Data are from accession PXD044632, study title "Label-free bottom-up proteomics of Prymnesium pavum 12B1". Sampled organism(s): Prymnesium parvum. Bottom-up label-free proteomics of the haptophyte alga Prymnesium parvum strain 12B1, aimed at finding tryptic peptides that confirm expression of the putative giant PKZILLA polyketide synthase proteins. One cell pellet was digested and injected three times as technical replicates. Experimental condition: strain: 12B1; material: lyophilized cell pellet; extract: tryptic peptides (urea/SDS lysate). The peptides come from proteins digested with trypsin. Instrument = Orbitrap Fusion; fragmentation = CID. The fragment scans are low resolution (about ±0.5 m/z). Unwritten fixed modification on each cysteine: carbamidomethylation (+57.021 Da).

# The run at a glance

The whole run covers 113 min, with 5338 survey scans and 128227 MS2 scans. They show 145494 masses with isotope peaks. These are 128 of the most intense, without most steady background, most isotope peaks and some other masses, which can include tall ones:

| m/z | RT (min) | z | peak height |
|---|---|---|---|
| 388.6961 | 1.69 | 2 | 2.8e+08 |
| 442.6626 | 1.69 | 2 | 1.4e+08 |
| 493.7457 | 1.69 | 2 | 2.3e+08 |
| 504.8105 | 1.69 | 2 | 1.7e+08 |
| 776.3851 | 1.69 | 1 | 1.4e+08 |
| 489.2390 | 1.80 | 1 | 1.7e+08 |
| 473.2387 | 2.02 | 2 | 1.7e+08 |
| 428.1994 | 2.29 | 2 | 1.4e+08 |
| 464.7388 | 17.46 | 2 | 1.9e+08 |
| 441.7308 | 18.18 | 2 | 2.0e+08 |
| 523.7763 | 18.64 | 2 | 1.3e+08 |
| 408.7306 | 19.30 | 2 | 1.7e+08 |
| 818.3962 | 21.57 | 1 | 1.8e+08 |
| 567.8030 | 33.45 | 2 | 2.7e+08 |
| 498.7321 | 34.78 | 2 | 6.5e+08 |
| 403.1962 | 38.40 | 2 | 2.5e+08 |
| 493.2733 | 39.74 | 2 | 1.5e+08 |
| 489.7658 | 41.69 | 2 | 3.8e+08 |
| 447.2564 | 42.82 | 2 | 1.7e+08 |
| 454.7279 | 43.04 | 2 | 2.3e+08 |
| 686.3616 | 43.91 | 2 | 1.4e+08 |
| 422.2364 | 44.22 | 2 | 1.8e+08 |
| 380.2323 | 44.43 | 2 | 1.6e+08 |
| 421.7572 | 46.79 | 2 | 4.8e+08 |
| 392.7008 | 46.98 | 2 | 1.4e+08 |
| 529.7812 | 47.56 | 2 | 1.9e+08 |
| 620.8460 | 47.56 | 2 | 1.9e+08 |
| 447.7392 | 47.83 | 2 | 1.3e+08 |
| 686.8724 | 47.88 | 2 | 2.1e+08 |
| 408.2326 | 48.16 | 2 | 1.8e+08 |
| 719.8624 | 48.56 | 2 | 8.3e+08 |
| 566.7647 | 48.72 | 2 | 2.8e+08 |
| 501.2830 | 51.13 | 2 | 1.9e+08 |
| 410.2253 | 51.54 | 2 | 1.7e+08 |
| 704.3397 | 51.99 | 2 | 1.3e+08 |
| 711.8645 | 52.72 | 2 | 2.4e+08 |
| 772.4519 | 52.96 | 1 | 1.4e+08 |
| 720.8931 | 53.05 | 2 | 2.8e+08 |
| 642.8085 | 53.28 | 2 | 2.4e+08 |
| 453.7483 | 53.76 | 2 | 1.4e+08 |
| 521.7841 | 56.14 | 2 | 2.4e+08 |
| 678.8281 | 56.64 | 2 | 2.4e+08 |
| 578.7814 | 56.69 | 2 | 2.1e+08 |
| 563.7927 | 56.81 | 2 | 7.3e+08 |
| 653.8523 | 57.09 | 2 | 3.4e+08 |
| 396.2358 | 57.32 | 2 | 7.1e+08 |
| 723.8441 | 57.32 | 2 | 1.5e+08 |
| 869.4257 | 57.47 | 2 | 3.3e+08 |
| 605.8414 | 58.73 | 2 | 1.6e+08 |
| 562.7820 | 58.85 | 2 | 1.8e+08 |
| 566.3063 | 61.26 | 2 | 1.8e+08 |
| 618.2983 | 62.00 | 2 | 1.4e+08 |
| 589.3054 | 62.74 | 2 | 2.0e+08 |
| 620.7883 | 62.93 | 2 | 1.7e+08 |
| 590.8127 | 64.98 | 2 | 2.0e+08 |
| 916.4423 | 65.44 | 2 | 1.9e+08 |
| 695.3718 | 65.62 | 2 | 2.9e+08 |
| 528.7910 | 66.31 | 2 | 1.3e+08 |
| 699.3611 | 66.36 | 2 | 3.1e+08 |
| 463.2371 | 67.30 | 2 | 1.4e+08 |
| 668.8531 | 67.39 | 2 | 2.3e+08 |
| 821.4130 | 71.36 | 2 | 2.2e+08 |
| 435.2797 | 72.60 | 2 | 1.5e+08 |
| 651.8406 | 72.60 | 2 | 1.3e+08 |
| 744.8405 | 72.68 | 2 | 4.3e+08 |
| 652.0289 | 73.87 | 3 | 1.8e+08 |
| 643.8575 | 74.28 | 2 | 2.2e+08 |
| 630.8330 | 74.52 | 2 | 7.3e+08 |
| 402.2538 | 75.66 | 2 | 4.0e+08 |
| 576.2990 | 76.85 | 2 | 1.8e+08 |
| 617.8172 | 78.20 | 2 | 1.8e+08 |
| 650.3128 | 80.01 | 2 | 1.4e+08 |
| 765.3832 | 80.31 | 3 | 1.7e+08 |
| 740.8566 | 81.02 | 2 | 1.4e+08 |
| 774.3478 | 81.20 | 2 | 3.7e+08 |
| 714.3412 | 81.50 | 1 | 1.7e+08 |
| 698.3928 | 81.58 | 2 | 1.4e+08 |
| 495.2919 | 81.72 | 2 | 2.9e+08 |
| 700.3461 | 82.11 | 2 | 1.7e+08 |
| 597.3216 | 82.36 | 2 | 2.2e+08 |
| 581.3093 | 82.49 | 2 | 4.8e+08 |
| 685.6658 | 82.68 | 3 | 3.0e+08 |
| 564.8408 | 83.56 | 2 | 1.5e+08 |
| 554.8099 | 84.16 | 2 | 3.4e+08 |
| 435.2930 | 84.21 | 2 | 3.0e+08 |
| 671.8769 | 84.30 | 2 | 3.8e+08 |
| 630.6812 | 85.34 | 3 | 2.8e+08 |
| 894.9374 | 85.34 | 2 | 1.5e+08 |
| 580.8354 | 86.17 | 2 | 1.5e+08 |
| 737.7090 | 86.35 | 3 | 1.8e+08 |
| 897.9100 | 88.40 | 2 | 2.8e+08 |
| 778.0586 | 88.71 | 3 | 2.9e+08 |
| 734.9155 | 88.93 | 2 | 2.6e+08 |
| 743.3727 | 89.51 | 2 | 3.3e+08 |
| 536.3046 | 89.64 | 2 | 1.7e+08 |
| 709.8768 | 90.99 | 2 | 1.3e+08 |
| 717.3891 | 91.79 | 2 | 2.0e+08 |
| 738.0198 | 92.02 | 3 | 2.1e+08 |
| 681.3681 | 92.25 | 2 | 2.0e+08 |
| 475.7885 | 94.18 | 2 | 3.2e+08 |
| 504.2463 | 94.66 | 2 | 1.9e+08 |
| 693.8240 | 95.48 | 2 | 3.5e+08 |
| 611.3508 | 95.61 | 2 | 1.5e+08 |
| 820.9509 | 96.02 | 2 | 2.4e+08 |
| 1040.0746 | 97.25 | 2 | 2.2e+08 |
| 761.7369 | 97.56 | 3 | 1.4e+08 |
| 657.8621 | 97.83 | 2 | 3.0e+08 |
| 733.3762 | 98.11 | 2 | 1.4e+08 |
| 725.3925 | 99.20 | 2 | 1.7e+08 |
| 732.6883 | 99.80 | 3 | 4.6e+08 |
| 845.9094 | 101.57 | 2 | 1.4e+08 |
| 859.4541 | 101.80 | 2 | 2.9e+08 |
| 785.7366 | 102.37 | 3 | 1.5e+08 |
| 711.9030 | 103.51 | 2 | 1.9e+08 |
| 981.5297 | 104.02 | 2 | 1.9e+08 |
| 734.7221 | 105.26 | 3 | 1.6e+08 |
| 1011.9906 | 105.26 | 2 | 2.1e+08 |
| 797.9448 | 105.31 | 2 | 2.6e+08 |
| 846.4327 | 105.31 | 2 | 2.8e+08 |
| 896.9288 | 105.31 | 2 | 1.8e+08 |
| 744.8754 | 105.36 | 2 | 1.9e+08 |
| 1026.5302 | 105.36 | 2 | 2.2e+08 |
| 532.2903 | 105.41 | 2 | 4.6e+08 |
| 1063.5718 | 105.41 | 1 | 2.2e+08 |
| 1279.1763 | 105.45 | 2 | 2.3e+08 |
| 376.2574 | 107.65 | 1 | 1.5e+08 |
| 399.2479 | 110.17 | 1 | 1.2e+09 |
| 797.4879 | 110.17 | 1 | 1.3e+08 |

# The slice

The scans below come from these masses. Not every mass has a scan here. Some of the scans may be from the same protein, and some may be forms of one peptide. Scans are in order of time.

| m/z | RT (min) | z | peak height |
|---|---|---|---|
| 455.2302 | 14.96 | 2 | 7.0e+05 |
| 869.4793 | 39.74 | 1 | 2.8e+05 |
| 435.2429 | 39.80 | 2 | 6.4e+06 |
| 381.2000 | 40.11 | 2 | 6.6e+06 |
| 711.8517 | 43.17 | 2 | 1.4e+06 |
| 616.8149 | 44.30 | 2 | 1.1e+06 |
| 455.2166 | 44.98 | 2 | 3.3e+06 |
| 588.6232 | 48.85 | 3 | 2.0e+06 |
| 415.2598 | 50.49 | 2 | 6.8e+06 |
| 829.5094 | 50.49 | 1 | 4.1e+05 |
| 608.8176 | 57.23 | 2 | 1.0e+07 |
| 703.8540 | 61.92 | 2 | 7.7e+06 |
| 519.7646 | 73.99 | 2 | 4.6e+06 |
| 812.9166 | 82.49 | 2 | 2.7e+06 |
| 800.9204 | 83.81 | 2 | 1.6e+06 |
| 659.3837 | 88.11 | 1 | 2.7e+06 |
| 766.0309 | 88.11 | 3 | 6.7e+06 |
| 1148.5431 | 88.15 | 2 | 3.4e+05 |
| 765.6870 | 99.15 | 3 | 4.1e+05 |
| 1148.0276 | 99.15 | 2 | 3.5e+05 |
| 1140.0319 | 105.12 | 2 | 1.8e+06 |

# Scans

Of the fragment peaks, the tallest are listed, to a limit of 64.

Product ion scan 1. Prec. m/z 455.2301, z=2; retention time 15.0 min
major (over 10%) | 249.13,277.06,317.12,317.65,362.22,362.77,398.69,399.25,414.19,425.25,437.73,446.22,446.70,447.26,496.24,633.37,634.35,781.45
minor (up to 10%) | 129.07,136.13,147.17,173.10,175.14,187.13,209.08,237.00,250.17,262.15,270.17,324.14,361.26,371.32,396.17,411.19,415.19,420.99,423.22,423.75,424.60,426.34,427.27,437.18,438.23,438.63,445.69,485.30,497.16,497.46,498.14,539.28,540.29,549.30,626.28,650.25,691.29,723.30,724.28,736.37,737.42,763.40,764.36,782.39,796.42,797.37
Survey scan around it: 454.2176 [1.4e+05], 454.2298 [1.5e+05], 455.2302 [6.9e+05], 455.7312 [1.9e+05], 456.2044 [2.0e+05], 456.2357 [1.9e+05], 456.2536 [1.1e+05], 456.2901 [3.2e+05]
Ion assignments: 175.14: y1 +R | 262.15: y2 +S | 425.25: y3 +Y | 496.24: y4 +A | 633.37: y5 +H | 317.12: y5 2+ | 796.42: y6 +Y | 398.69: y6 2+ | 277.06: b2 +IY | 414.19: b3 +H | 485.30: b4 +A | 396.17: b3-H2O | 249.13: a2 | 446.70: precursor-H2O 2+ | 136.13: Y immonium | 415.19: b3 isotope | 426.34: y3 isotope | 497.16: y4 isotope
Peptide candidates:
* IYHAYSR (almost certain, 99%)

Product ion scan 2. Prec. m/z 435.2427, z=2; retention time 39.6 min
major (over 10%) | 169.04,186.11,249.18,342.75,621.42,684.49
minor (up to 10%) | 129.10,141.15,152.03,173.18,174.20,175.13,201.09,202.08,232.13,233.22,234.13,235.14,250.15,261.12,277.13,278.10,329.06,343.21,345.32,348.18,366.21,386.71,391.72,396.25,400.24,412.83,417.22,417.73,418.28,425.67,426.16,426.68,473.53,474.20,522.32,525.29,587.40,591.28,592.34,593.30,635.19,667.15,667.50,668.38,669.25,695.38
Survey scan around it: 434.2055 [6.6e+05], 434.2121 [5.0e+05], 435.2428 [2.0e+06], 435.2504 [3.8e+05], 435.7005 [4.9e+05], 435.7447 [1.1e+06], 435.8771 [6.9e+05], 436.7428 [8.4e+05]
Ion assignments: 175.13: y1 +R | 345.32: y3 +IG | 474.20: y4 +E | 684.49: y6 +PL | 342.75: y6 2+ | 186.11: b2 +GQ | 525.29: b5 +PLE | 169.04: b2-NH3 | 621.42: b6-NH3
Peptide candidates:
* GQPLEIGR (almost certain, 99%)

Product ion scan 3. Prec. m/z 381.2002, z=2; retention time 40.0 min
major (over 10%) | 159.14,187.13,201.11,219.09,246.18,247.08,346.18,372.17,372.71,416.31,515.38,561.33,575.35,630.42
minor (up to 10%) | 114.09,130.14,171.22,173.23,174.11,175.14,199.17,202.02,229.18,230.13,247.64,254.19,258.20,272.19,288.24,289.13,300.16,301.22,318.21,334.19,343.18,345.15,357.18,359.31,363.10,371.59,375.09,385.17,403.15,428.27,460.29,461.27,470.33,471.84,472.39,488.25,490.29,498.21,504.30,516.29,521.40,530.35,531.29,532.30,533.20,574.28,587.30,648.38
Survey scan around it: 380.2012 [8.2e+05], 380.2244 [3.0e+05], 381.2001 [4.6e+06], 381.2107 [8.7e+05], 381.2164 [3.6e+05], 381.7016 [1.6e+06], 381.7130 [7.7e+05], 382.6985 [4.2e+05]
Ion assignments: 175.14: y1 +R | 246.18: y2 +A | 359.31: y3 +I | 416.31: y4 +G | 515.38: y5 +V | 258.20: y5 2+ | 630.42: y6 +D | 247.08: b2 +MD | 346.18: b3 +V | 403.15: b4 +G | 516.29: b5 +I | 587.30: b6 +A | 219.09: a2 | 318.21: a3 | 488.25: a5 | 372.17: precursor-H2O 2+
Peptide candidates:
* MDVGIAR (almost certain, 99%)

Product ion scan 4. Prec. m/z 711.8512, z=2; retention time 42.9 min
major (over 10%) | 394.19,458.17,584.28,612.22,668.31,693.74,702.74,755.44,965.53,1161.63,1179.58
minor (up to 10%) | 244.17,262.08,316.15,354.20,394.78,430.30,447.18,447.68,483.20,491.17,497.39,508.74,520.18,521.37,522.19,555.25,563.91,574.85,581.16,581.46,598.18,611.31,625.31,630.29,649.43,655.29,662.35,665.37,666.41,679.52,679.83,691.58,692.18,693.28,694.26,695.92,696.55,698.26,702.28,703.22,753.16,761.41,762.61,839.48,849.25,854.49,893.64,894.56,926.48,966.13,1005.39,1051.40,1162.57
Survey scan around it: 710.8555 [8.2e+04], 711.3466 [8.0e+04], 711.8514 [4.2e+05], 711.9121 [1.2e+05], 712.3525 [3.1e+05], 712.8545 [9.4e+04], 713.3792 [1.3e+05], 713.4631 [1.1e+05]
Ion assignments: 584.28: y5 | 698.26: y6 +N | 755.44: y7 +G | 965.53: y9 +PI | 1161.63: y11 +PV | 262.08: b3 +GGM[Oxidation] | 458.17: b5 +PV | 555.25: b6 +P | 668.31: b7 +I | 839.48: b9 +GN | 1051.40: b11 +PD | 1179.58: b12 +Q | 354.20: y3-H2O | 430.30: a5 | 702.74: precursor-H2O 2+
Peptide candidates:
* GGM[Oxidation]PVPIGNPDQPK (almost certain, 99%)

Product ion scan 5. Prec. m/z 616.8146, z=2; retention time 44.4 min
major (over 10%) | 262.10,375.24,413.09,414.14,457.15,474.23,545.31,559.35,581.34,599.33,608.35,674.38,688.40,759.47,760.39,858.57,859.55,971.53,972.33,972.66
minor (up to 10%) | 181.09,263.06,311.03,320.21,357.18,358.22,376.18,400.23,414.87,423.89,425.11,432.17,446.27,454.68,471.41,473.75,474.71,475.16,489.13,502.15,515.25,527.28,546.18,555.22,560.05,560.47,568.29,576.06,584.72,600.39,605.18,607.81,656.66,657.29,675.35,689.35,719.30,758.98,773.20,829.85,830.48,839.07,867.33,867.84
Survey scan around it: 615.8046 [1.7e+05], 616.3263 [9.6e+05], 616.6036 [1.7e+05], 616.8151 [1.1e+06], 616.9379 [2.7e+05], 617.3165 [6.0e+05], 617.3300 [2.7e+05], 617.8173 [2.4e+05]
Ion assignments: 559.35: y5 | 688.40: y6 +E | 759.47: y7 +A | 858.57: y8 +V | 971.53: y9 +L | 262.10: b2 +NM[Oxidation] | 474.23: b4 +LV | 545.31: b5 +A | 674.38: b6 +E | 457.15: b4-NH3 | 527.28: b5-H2O | 657.29: b6-NH3 | 446.27: a4 | 830.48: a8 | 375.24: y3 or b3 | 607.81: precursor-H2O 2+ | 546.18: b5 isotope | 675.35: b6 isotope | 689.35: y6 isotope | 760.39: y7 isotope | 859.55: y8 isotope
Peptide candidates:
* NM[Oxidation]LVAEPSTVR (almost certain, 99%)

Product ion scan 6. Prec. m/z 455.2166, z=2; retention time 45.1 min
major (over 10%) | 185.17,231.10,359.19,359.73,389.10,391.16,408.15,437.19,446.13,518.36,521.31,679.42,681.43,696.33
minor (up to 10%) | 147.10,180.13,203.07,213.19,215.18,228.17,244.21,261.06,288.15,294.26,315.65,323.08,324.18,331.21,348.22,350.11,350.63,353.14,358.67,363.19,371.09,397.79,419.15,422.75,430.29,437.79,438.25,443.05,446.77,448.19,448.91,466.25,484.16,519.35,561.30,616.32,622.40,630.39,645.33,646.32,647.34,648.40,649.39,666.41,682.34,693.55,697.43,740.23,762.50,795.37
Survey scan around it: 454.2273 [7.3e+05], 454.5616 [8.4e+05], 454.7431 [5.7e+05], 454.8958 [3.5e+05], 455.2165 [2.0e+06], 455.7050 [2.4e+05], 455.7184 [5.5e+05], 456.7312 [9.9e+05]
Ion assignments: 147.10: y1 +K | 294.26: y2 +F | 408.15: y3 +N | 521.31: y4 +I | 622.40: y5 +T | 679.42: y6 +G | 231.10: b2 +DD | 288.15: b3 +G | 389.10: b4 +T | 616.32: b6 +IN | 391.16: y3-NH3 | 371.09: b4-H2O | 484.16: b5-H2O | 203.07: a2 | 446.13: precursor-H2O 2+
Peptide candidates:
* DDGTINFK (almost certain, 99%)

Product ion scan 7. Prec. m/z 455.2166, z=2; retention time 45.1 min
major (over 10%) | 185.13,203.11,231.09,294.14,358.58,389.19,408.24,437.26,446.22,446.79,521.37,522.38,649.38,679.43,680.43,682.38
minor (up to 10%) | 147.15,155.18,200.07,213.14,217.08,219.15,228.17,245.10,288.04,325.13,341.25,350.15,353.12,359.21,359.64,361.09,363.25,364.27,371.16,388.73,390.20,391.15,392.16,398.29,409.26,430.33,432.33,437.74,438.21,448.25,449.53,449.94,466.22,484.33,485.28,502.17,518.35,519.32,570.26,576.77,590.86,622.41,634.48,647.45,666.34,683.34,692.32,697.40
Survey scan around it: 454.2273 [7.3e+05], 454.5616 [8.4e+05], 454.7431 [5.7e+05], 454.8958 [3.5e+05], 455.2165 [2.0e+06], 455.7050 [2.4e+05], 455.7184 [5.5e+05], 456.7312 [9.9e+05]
The same precursor as scan 6 and at about the same time. Shared peaks include that scan's b3, b4, y1, y2, y3, y4, y5 and y6.
Ion assignments: 147.15: y1 +K | 294.14: y2 +F | 408.24: y3 +N | 521.37: y4 +I | 622.41: y5 +T | 679.43: y6 +G | 231.09: b2 +DD | 288.04: b3 +G | 389.19: b4 +T | 502.17: b5 +I | 213.14: b2-H2O | 371.16: b4-H2O | 484.33: b5-H2O | 203.11: a2 | 446.22: precursor-H2O 2+ | 409.26: y3 isotope | 522.38: y4 isotope
Peptide candidates:
* DDGTINFK (almost certain, 99%)

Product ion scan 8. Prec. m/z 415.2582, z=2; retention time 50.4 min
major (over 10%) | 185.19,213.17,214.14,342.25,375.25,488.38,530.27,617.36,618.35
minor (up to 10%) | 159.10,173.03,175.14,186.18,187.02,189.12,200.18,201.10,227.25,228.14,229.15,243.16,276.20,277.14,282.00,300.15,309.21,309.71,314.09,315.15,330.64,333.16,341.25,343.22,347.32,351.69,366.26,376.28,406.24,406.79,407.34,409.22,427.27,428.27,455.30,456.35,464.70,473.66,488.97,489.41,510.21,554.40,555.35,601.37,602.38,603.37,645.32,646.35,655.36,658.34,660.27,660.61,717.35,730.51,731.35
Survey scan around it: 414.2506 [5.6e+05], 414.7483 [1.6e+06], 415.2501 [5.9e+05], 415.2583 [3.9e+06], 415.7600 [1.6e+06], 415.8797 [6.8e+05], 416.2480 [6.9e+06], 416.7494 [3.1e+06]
Ion assignments: 175.14: y1 +R | 276.20: y2 +T | 375.25: y3 +V | 488.38: y4 +I | 617.36: y5 +E | 730.51: y6 +L | 213.17: b2 +VL | 342.25: b3 +E | 455.30: b4 +I | 554.40: b5 +V | 185.19: a2 | 427.27: a4 | 406.24: precursor-H2O 2+ | 376.28: y3 isotope | 456.35: b4 isotope | 555.35: b5 isotope | 618.35: y5 isotope | 731.35: y6 isotope
Peptide candidates:
* VLEIVTR (highly likely, 95%)

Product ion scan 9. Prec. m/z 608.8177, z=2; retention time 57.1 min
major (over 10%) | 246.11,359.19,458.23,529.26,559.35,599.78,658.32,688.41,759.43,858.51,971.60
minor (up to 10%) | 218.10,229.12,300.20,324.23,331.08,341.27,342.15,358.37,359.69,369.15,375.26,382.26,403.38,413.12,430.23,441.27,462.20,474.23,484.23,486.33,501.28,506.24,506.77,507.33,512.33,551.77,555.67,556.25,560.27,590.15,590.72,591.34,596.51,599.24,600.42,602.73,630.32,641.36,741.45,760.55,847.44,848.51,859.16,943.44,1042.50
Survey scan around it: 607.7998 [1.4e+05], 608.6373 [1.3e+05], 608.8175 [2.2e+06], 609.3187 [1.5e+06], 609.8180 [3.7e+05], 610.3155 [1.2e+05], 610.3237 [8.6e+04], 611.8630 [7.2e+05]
Relative to scan 5, the neutral mass is about 15.99 Da lighter. The peaks in common include scan 5's y5, y6, y7, y8 and y9. Moved by the same mass: scan 5's b2 to 246.11, b4 to 458.23, b5 to 529.26, b6 to 658.32.
Ion assignments: 375.26: y3 +TVR | 559.35: y5 +PS | 688.41: y6 +E | 759.43: y7 +A | 858.51: y8 +V | 971.60: y9 +L | 486.33: y9 2+ | 246.11: b2 +NM | 359.19: b3 +L | 458.23: b4 +V | 529.26: b5 +A | 658.32: b6 +E | 943.44: b9 +PST | 1042.50: b10 +V | 229.12: b2-NH3 | 341.27: b3-H2O | 342.15: b3-NH3 | 512.33: b5-NH3 | 641.36: b6-NH3 | 218.10: a2 | 331.08: a3 | 430.23: a4 | 599.78: precursor-H2O 2+ | 560.27: y5 isotope | 760.55: y7 isotope
Peptide candidates:
* NMLVAEPSTVR (almost certain, 99%)

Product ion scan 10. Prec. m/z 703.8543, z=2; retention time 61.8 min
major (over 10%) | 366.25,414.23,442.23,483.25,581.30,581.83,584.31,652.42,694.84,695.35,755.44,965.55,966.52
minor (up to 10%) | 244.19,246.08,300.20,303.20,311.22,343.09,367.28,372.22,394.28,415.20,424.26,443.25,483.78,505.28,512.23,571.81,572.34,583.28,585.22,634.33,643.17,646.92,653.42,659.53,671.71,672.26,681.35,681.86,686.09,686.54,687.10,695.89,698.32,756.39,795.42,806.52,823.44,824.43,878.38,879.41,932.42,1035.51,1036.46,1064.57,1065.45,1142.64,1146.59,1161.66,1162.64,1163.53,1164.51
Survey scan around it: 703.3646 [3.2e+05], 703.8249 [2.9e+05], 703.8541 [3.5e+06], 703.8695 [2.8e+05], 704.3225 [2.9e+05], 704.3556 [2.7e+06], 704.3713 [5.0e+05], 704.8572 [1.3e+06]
Compared with scan 4, this peptide measures about 15.99 Da lighter. Shared peaks include scan 4's y5, y6, y7, y9 and y11. Moved by the same mass: that scan's b5 to 442.23, b7 to 652.42, b9 to 823.44, b11 to 1035.51, b12 to 1163.53.
Ion assignments: 244.19: y2 +PK | 372.22: y3 +Q | 584.31: y5 +PD | 698.32: y6 +N | 755.44: y7 +G | 965.55: y9 +PI | 483.25: y9 2+ | 1064.57: y10 +V | 1161.66: y11 +P | 581.30: y11 2+ | 646.92: y12 2+ +M | 343.09: b4 | 442.23: b5 +V | 652.42: b7 +PI | 823.44: b9 +GN | 1035.51: b11 +PD | 1163.53: b12 +Q | 572.34: y11-H2O 2+ | 424.26: b5-H2O | 634.33: b7-H2O | 806.52: b9-NH3 | 414.23: a5 | 694.84: precursor-H2O 2+ | 443.25: b5 isotope | 585.22: y5 isotope | 653.42: b7 isotope | 756.39: y7 isotope | 824.43: b9 isotope | 966.52: y9 isotope | 1036.46: b11 isotope | 1162.64: y11 isotope | 1164.51: b12 isotope
Peptide candidates:
* GGMPVPIGNPDQPK (almost certain, 99%)

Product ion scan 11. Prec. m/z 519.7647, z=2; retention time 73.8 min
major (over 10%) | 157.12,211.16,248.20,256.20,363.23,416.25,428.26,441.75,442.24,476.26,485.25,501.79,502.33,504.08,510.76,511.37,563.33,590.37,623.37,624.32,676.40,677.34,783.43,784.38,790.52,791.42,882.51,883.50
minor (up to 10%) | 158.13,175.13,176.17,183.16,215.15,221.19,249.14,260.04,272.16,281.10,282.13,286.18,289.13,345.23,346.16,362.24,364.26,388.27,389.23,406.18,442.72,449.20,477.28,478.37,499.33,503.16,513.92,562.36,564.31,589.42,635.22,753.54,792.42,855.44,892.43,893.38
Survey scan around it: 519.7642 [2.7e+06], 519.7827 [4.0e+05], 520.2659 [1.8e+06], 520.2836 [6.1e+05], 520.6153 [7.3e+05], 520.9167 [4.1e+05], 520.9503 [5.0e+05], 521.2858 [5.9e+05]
Ion assignments: 248.20: y2 +TK | 363.23: y3 +D | 476.26: y4 +L | 623.37: y5 +F | 783.43: y6 +C | 882.51: y7 +V | 441.75: y7 2+ | 157.12: b2 +GV | 256.20: b3 +V | 416.25: b4 +C | 563.33: b5 +F | 676.40: b6 +L | 791.42: b7 +D | 892.43: b8 +T | 345.23: y3-H2O | 346.16: y3-NH3 | 388.27: a4 | 510.76: precursor-H2O 2+ | 364.26: y3 isotope | 477.28: y4 isotope | 564.31: b5 isotope | 624.32: y5 isotope | 677.34: b6 isotope | 784.38: y6 isotope | 792.42: b7 isotope | 883.50: y7 isotope | 893.38: b8 isotope
Peptide candidates:
* GVVCFLDTK (almost certain, 99%)

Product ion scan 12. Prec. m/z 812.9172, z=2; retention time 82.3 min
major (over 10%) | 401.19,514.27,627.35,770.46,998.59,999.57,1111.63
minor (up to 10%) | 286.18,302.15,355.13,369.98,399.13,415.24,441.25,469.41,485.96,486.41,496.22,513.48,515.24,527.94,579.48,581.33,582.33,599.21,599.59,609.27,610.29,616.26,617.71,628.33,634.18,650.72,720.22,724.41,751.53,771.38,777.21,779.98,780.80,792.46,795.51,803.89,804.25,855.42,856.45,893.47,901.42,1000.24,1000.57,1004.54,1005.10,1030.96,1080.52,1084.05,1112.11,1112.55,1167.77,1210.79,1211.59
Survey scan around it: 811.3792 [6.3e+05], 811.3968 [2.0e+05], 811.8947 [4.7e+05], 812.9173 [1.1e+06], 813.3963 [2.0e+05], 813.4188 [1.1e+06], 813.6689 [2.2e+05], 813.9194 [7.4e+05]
Ion assignments: 770.46: y7 | 901.42: y8 +M | 998.59: y9 +P | 1111.63: y10 +I | 1210.79: y11 +V | 415.24: b4 | 514.27: b5 +V | 627.35: b6 +I | 855.42: b8 +PM | 496.22: b5-H2O | 609.27: b6-H2O | 803.89: precursor-H2O 2+ | 515.24: b5 isotope | 610.29: b6-H2O isotope | 628.33: b6 isotope | 771.38: y7 isotope | 856.45: b8 isotope | 999.57: y9 isotope | 1211.59: y11 isotope
Peptide candidates:
* IDGEVIPMPAAEQVR (highly likely, 90%)

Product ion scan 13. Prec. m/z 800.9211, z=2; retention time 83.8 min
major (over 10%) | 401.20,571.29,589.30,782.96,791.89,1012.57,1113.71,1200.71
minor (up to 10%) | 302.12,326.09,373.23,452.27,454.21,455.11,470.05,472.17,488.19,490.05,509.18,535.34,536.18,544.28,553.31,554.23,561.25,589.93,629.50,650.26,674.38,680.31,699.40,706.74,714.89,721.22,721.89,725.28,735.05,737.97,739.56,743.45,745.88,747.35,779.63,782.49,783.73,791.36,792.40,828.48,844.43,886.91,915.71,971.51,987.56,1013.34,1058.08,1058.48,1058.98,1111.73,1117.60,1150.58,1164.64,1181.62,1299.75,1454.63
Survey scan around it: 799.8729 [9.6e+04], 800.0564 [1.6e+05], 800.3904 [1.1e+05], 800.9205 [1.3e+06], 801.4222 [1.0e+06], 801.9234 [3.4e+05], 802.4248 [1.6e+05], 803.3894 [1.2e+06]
Ion assignments: 674.38: y6 | 844.43: y8 +GI | 1012.57: y10 +PA | 1113.71: y11 +T | 1200.71: y12 +S | 1299.75: y13 +V | 714.89: y14 2+ +E | 302.12: b3 +TAE | 401.20: b4 +V | 488.19: b5 +S | 589.30: b6 +T | 1454.63: b15 | 571.29: b6-H2O | 561.25: a6 | 791.89: precursor-H2O 2+
Peptide candidates:
* TAEVSTPAGIDDIIAK (almost certain, 99%)

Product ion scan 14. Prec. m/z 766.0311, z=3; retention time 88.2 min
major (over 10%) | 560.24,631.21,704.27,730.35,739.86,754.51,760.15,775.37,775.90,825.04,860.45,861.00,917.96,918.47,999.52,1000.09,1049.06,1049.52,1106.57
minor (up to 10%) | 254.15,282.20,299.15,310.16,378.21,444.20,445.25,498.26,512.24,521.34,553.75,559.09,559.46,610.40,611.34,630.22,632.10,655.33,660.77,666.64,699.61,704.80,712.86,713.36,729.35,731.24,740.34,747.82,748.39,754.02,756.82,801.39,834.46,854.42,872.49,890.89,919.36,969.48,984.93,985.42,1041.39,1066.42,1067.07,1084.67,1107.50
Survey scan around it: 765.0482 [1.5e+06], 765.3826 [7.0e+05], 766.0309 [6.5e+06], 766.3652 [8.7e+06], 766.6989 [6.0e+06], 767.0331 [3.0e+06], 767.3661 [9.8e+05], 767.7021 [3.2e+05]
Ion assignments: 310.16: y2 +YK | 498.26: y4 +GM | 611.34: y5 +L | 854.42: y7 +NE | 969.48: y8 +D | 1106.57: y9 +H | 610.40: y10 2+ +L | 704.27: y12 2+ +ST | 739.86: y13 2+ +A | 775.37: y14 2+ +A | 825.04: y15 2+ +V | 860.45: y16 2+ +A | 917.96: y17 2+ +D | 999.52: y18 2+ +Y | 1049.06: y19 2+ +V | 1084.67: y20 2+ +A | 299.15: b3 +QAV | 282.20: b3-NH3 | 560.24: b5-NH3 | 631.21: b6-NH3 | 729.35: b7-H2O | 730.35: b7-NH3 | 801.39: b8-NH3 | 872.49: b9-NH3 | 760.15: precursor-H2O 3+ | 632.10: b6-NH3 isotope | 731.24: b7-NH3 isotope | 1107.50: y9 isotope
Peptide candidates:
* QAVYDAVAASTLHDNELGMYK (almost certain, 99%)

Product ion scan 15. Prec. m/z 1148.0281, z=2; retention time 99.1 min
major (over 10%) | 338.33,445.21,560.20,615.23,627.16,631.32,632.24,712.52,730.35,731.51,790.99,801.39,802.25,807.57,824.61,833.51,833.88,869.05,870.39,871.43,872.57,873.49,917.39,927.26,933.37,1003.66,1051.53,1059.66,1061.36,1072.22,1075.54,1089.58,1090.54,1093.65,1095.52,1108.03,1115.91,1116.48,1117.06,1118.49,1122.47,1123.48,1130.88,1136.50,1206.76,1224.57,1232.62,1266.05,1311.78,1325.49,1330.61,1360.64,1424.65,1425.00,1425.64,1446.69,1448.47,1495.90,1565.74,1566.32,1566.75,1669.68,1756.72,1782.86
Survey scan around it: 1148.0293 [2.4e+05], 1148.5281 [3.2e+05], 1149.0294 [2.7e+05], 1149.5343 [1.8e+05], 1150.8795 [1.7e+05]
Ion assignments: 870.39: y7 | 1122.47: y9 +HD | 712.52: y12 2+ +STL | 1565.74: y14 +AA | 445.21: b4 | 560.20: b5 +D | 631.32: b6 +A | 730.35: b7 +V | 801.39: b8 +A | 731.51: b7 isotope | 802.25: b8 isotope | 1123.48: y9 isotope
Peptide candidates:
* [Gln->pyro-Glu]-QAVYDAVAASTLHDNELGM[Oxidation]YK (highly likely, 90%)

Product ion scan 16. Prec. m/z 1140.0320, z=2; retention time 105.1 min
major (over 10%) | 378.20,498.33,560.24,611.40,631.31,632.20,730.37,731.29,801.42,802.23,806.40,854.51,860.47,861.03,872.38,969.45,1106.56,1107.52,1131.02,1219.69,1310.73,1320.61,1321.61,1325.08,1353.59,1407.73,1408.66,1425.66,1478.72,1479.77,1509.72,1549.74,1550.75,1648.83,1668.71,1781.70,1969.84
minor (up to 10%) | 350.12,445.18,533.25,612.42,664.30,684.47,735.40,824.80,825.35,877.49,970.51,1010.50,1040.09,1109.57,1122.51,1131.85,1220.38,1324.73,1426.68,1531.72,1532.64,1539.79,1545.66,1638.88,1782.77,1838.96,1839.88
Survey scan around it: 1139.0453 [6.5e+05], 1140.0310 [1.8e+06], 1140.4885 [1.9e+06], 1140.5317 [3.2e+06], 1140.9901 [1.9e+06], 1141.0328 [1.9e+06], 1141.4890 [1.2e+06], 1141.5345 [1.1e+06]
Against scan 15, this peptide measures about 15.99 Da lighter. Shared peaks include scan 15's b4, b5, b6, b7 and b8. Shifted by that mass: scan 15's y7 to 854.51, y9 to 1106.56, y14 to 1549.74.
Ion assignments: 498.33: y4 | 611.40: y5 +L | 854.51: y7 +NE | 969.45: y8 +D | 1106.56: y9 +H | 1219.69: y10 +L | 1320.61: y11 +T | 1407.73: y12 +S | 1478.72: y13 +A | 1549.74: y14 +A | 1648.83: y15 +V | 824.80: y15 2+ | 860.47: y16 2+ +A | 445.18: b4 | 560.24: b5 +D | 631.31: b6 +A | 730.37: b7 +V | 801.42: b8 +A | 872.38: b9 +A | 1310.73: b13 | 1425.66: b14 +D | 1539.79: b15 +N | 1668.71: b16 +E | 1838.96: b18 +LG | 1969.84: b19 +M | 1531.72: y14-H2O | 1532.64: y14-NH3 | 1040.09: y19-H2O 2+ | 1131.02: precursor-H2O 2+ | 632.20: b6 isotope | 731.29: b7 isotope | 802.23: b8 isotope | 970.51: y8 isotope | 1107.52: y9 isotope | 1321.61: y11 isotope | 1408.66: y12 isotope | 1426.68: b14 isotope | 1479.77: y13 isotope | 1550.75: y14 isotope | 1839.88: b18 isotope
Peptide candidates:
* [Gln->pyro-Glu]-QAVYDAVAASTLHDNELGMYK (almost certain, 99%)

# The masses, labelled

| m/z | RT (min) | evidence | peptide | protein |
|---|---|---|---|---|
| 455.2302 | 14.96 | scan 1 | IYHAYSR | Uncharacterized protein (A0AB34JUU1) |
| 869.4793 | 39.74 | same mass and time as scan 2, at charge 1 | GQPLEIGR | Uncharacterized protein (A0AB34JUU1) |
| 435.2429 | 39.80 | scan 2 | GQPLEIGR | Uncharacterized protein (A0AB34JUU1) |
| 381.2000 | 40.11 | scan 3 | MDVGIAR | Uncharacterized protein (A0AB34JUU1) |
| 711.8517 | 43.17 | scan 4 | GGM[Oxidation]PVPIGNPDQPK | Uncharacterized protein (A0AB34JUU1) |
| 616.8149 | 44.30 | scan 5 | NM[Oxidation]LVAEPSTVR | Uncharacterized protein (A0AB34JUU1) |
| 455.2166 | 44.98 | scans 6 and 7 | DDGTINFK | Uncharacterized protein (A0AB34JUU1) |
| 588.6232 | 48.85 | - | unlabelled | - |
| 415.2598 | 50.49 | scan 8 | VLEIVTR | Uncharacterized protein (A0AB34JUU1) |
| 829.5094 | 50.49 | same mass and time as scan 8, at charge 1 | VLEIVTR | Uncharacterized protein (A0AB34JUU1) |
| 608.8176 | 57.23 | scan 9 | NMLVAEPSTVR | Uncharacterized protein (A0AB34JUU1) |
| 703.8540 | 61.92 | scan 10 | GGMPVPIGNPDQPK | Uncharacterized protein (A0AB34JUU1) |
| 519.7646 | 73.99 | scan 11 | GVVCFLDTK | Uncharacterized protein (A0AB34JUU1) |
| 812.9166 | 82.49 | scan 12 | IDGEVIPMPAAEQVR | Uncharacterized protein (A0AB34JUU1) |
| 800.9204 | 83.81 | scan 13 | TAEVSTPAGIDDIIAK | Serine/threonine-protein phosphatase (A0AB34IUE2) |
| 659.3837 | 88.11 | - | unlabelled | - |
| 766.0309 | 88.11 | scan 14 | QAVYDAVAASTLHDNELGMYK | Uncharacterized protein (A0AB34JUU1) |
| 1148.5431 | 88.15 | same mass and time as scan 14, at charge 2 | QAVYDAVAASTLHDNELGMYK | Uncharacterized protein (A0AB34JUU1) |
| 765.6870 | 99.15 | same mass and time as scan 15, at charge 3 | [Gln->pyro-Glu]-QAVYDAVAASTLHDNELGM[Oxidation]YK | Uncharacterized protein (A0AB34JUU1) |
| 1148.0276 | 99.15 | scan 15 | [Gln->pyro-Glu]-QAVYDAVAASTLHDNELGM[Oxidation]YK | Uncharacterized protein (A0AB34JUU1) |
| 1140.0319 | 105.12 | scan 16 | [Gln->pyro-Glu]-QAVYDAVAASTLHDNELGMYK | Uncharacterized protein (A0AB34JUU1) |

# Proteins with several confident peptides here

- Scans 1, 2, 3, 4, 5, 6, 7, 8, 9, 10, 11, 12, 14, 15 and 16: 10 peptides of Uncharacterized protein (AB1Y20_020885, A0AB34JUU1). These scans cover residues 445-465, 591-597, 661-671, 863-869, 940-960, 967-974, 1016-1024, 1100-1107 and 1143-1157 of its 1169 residues.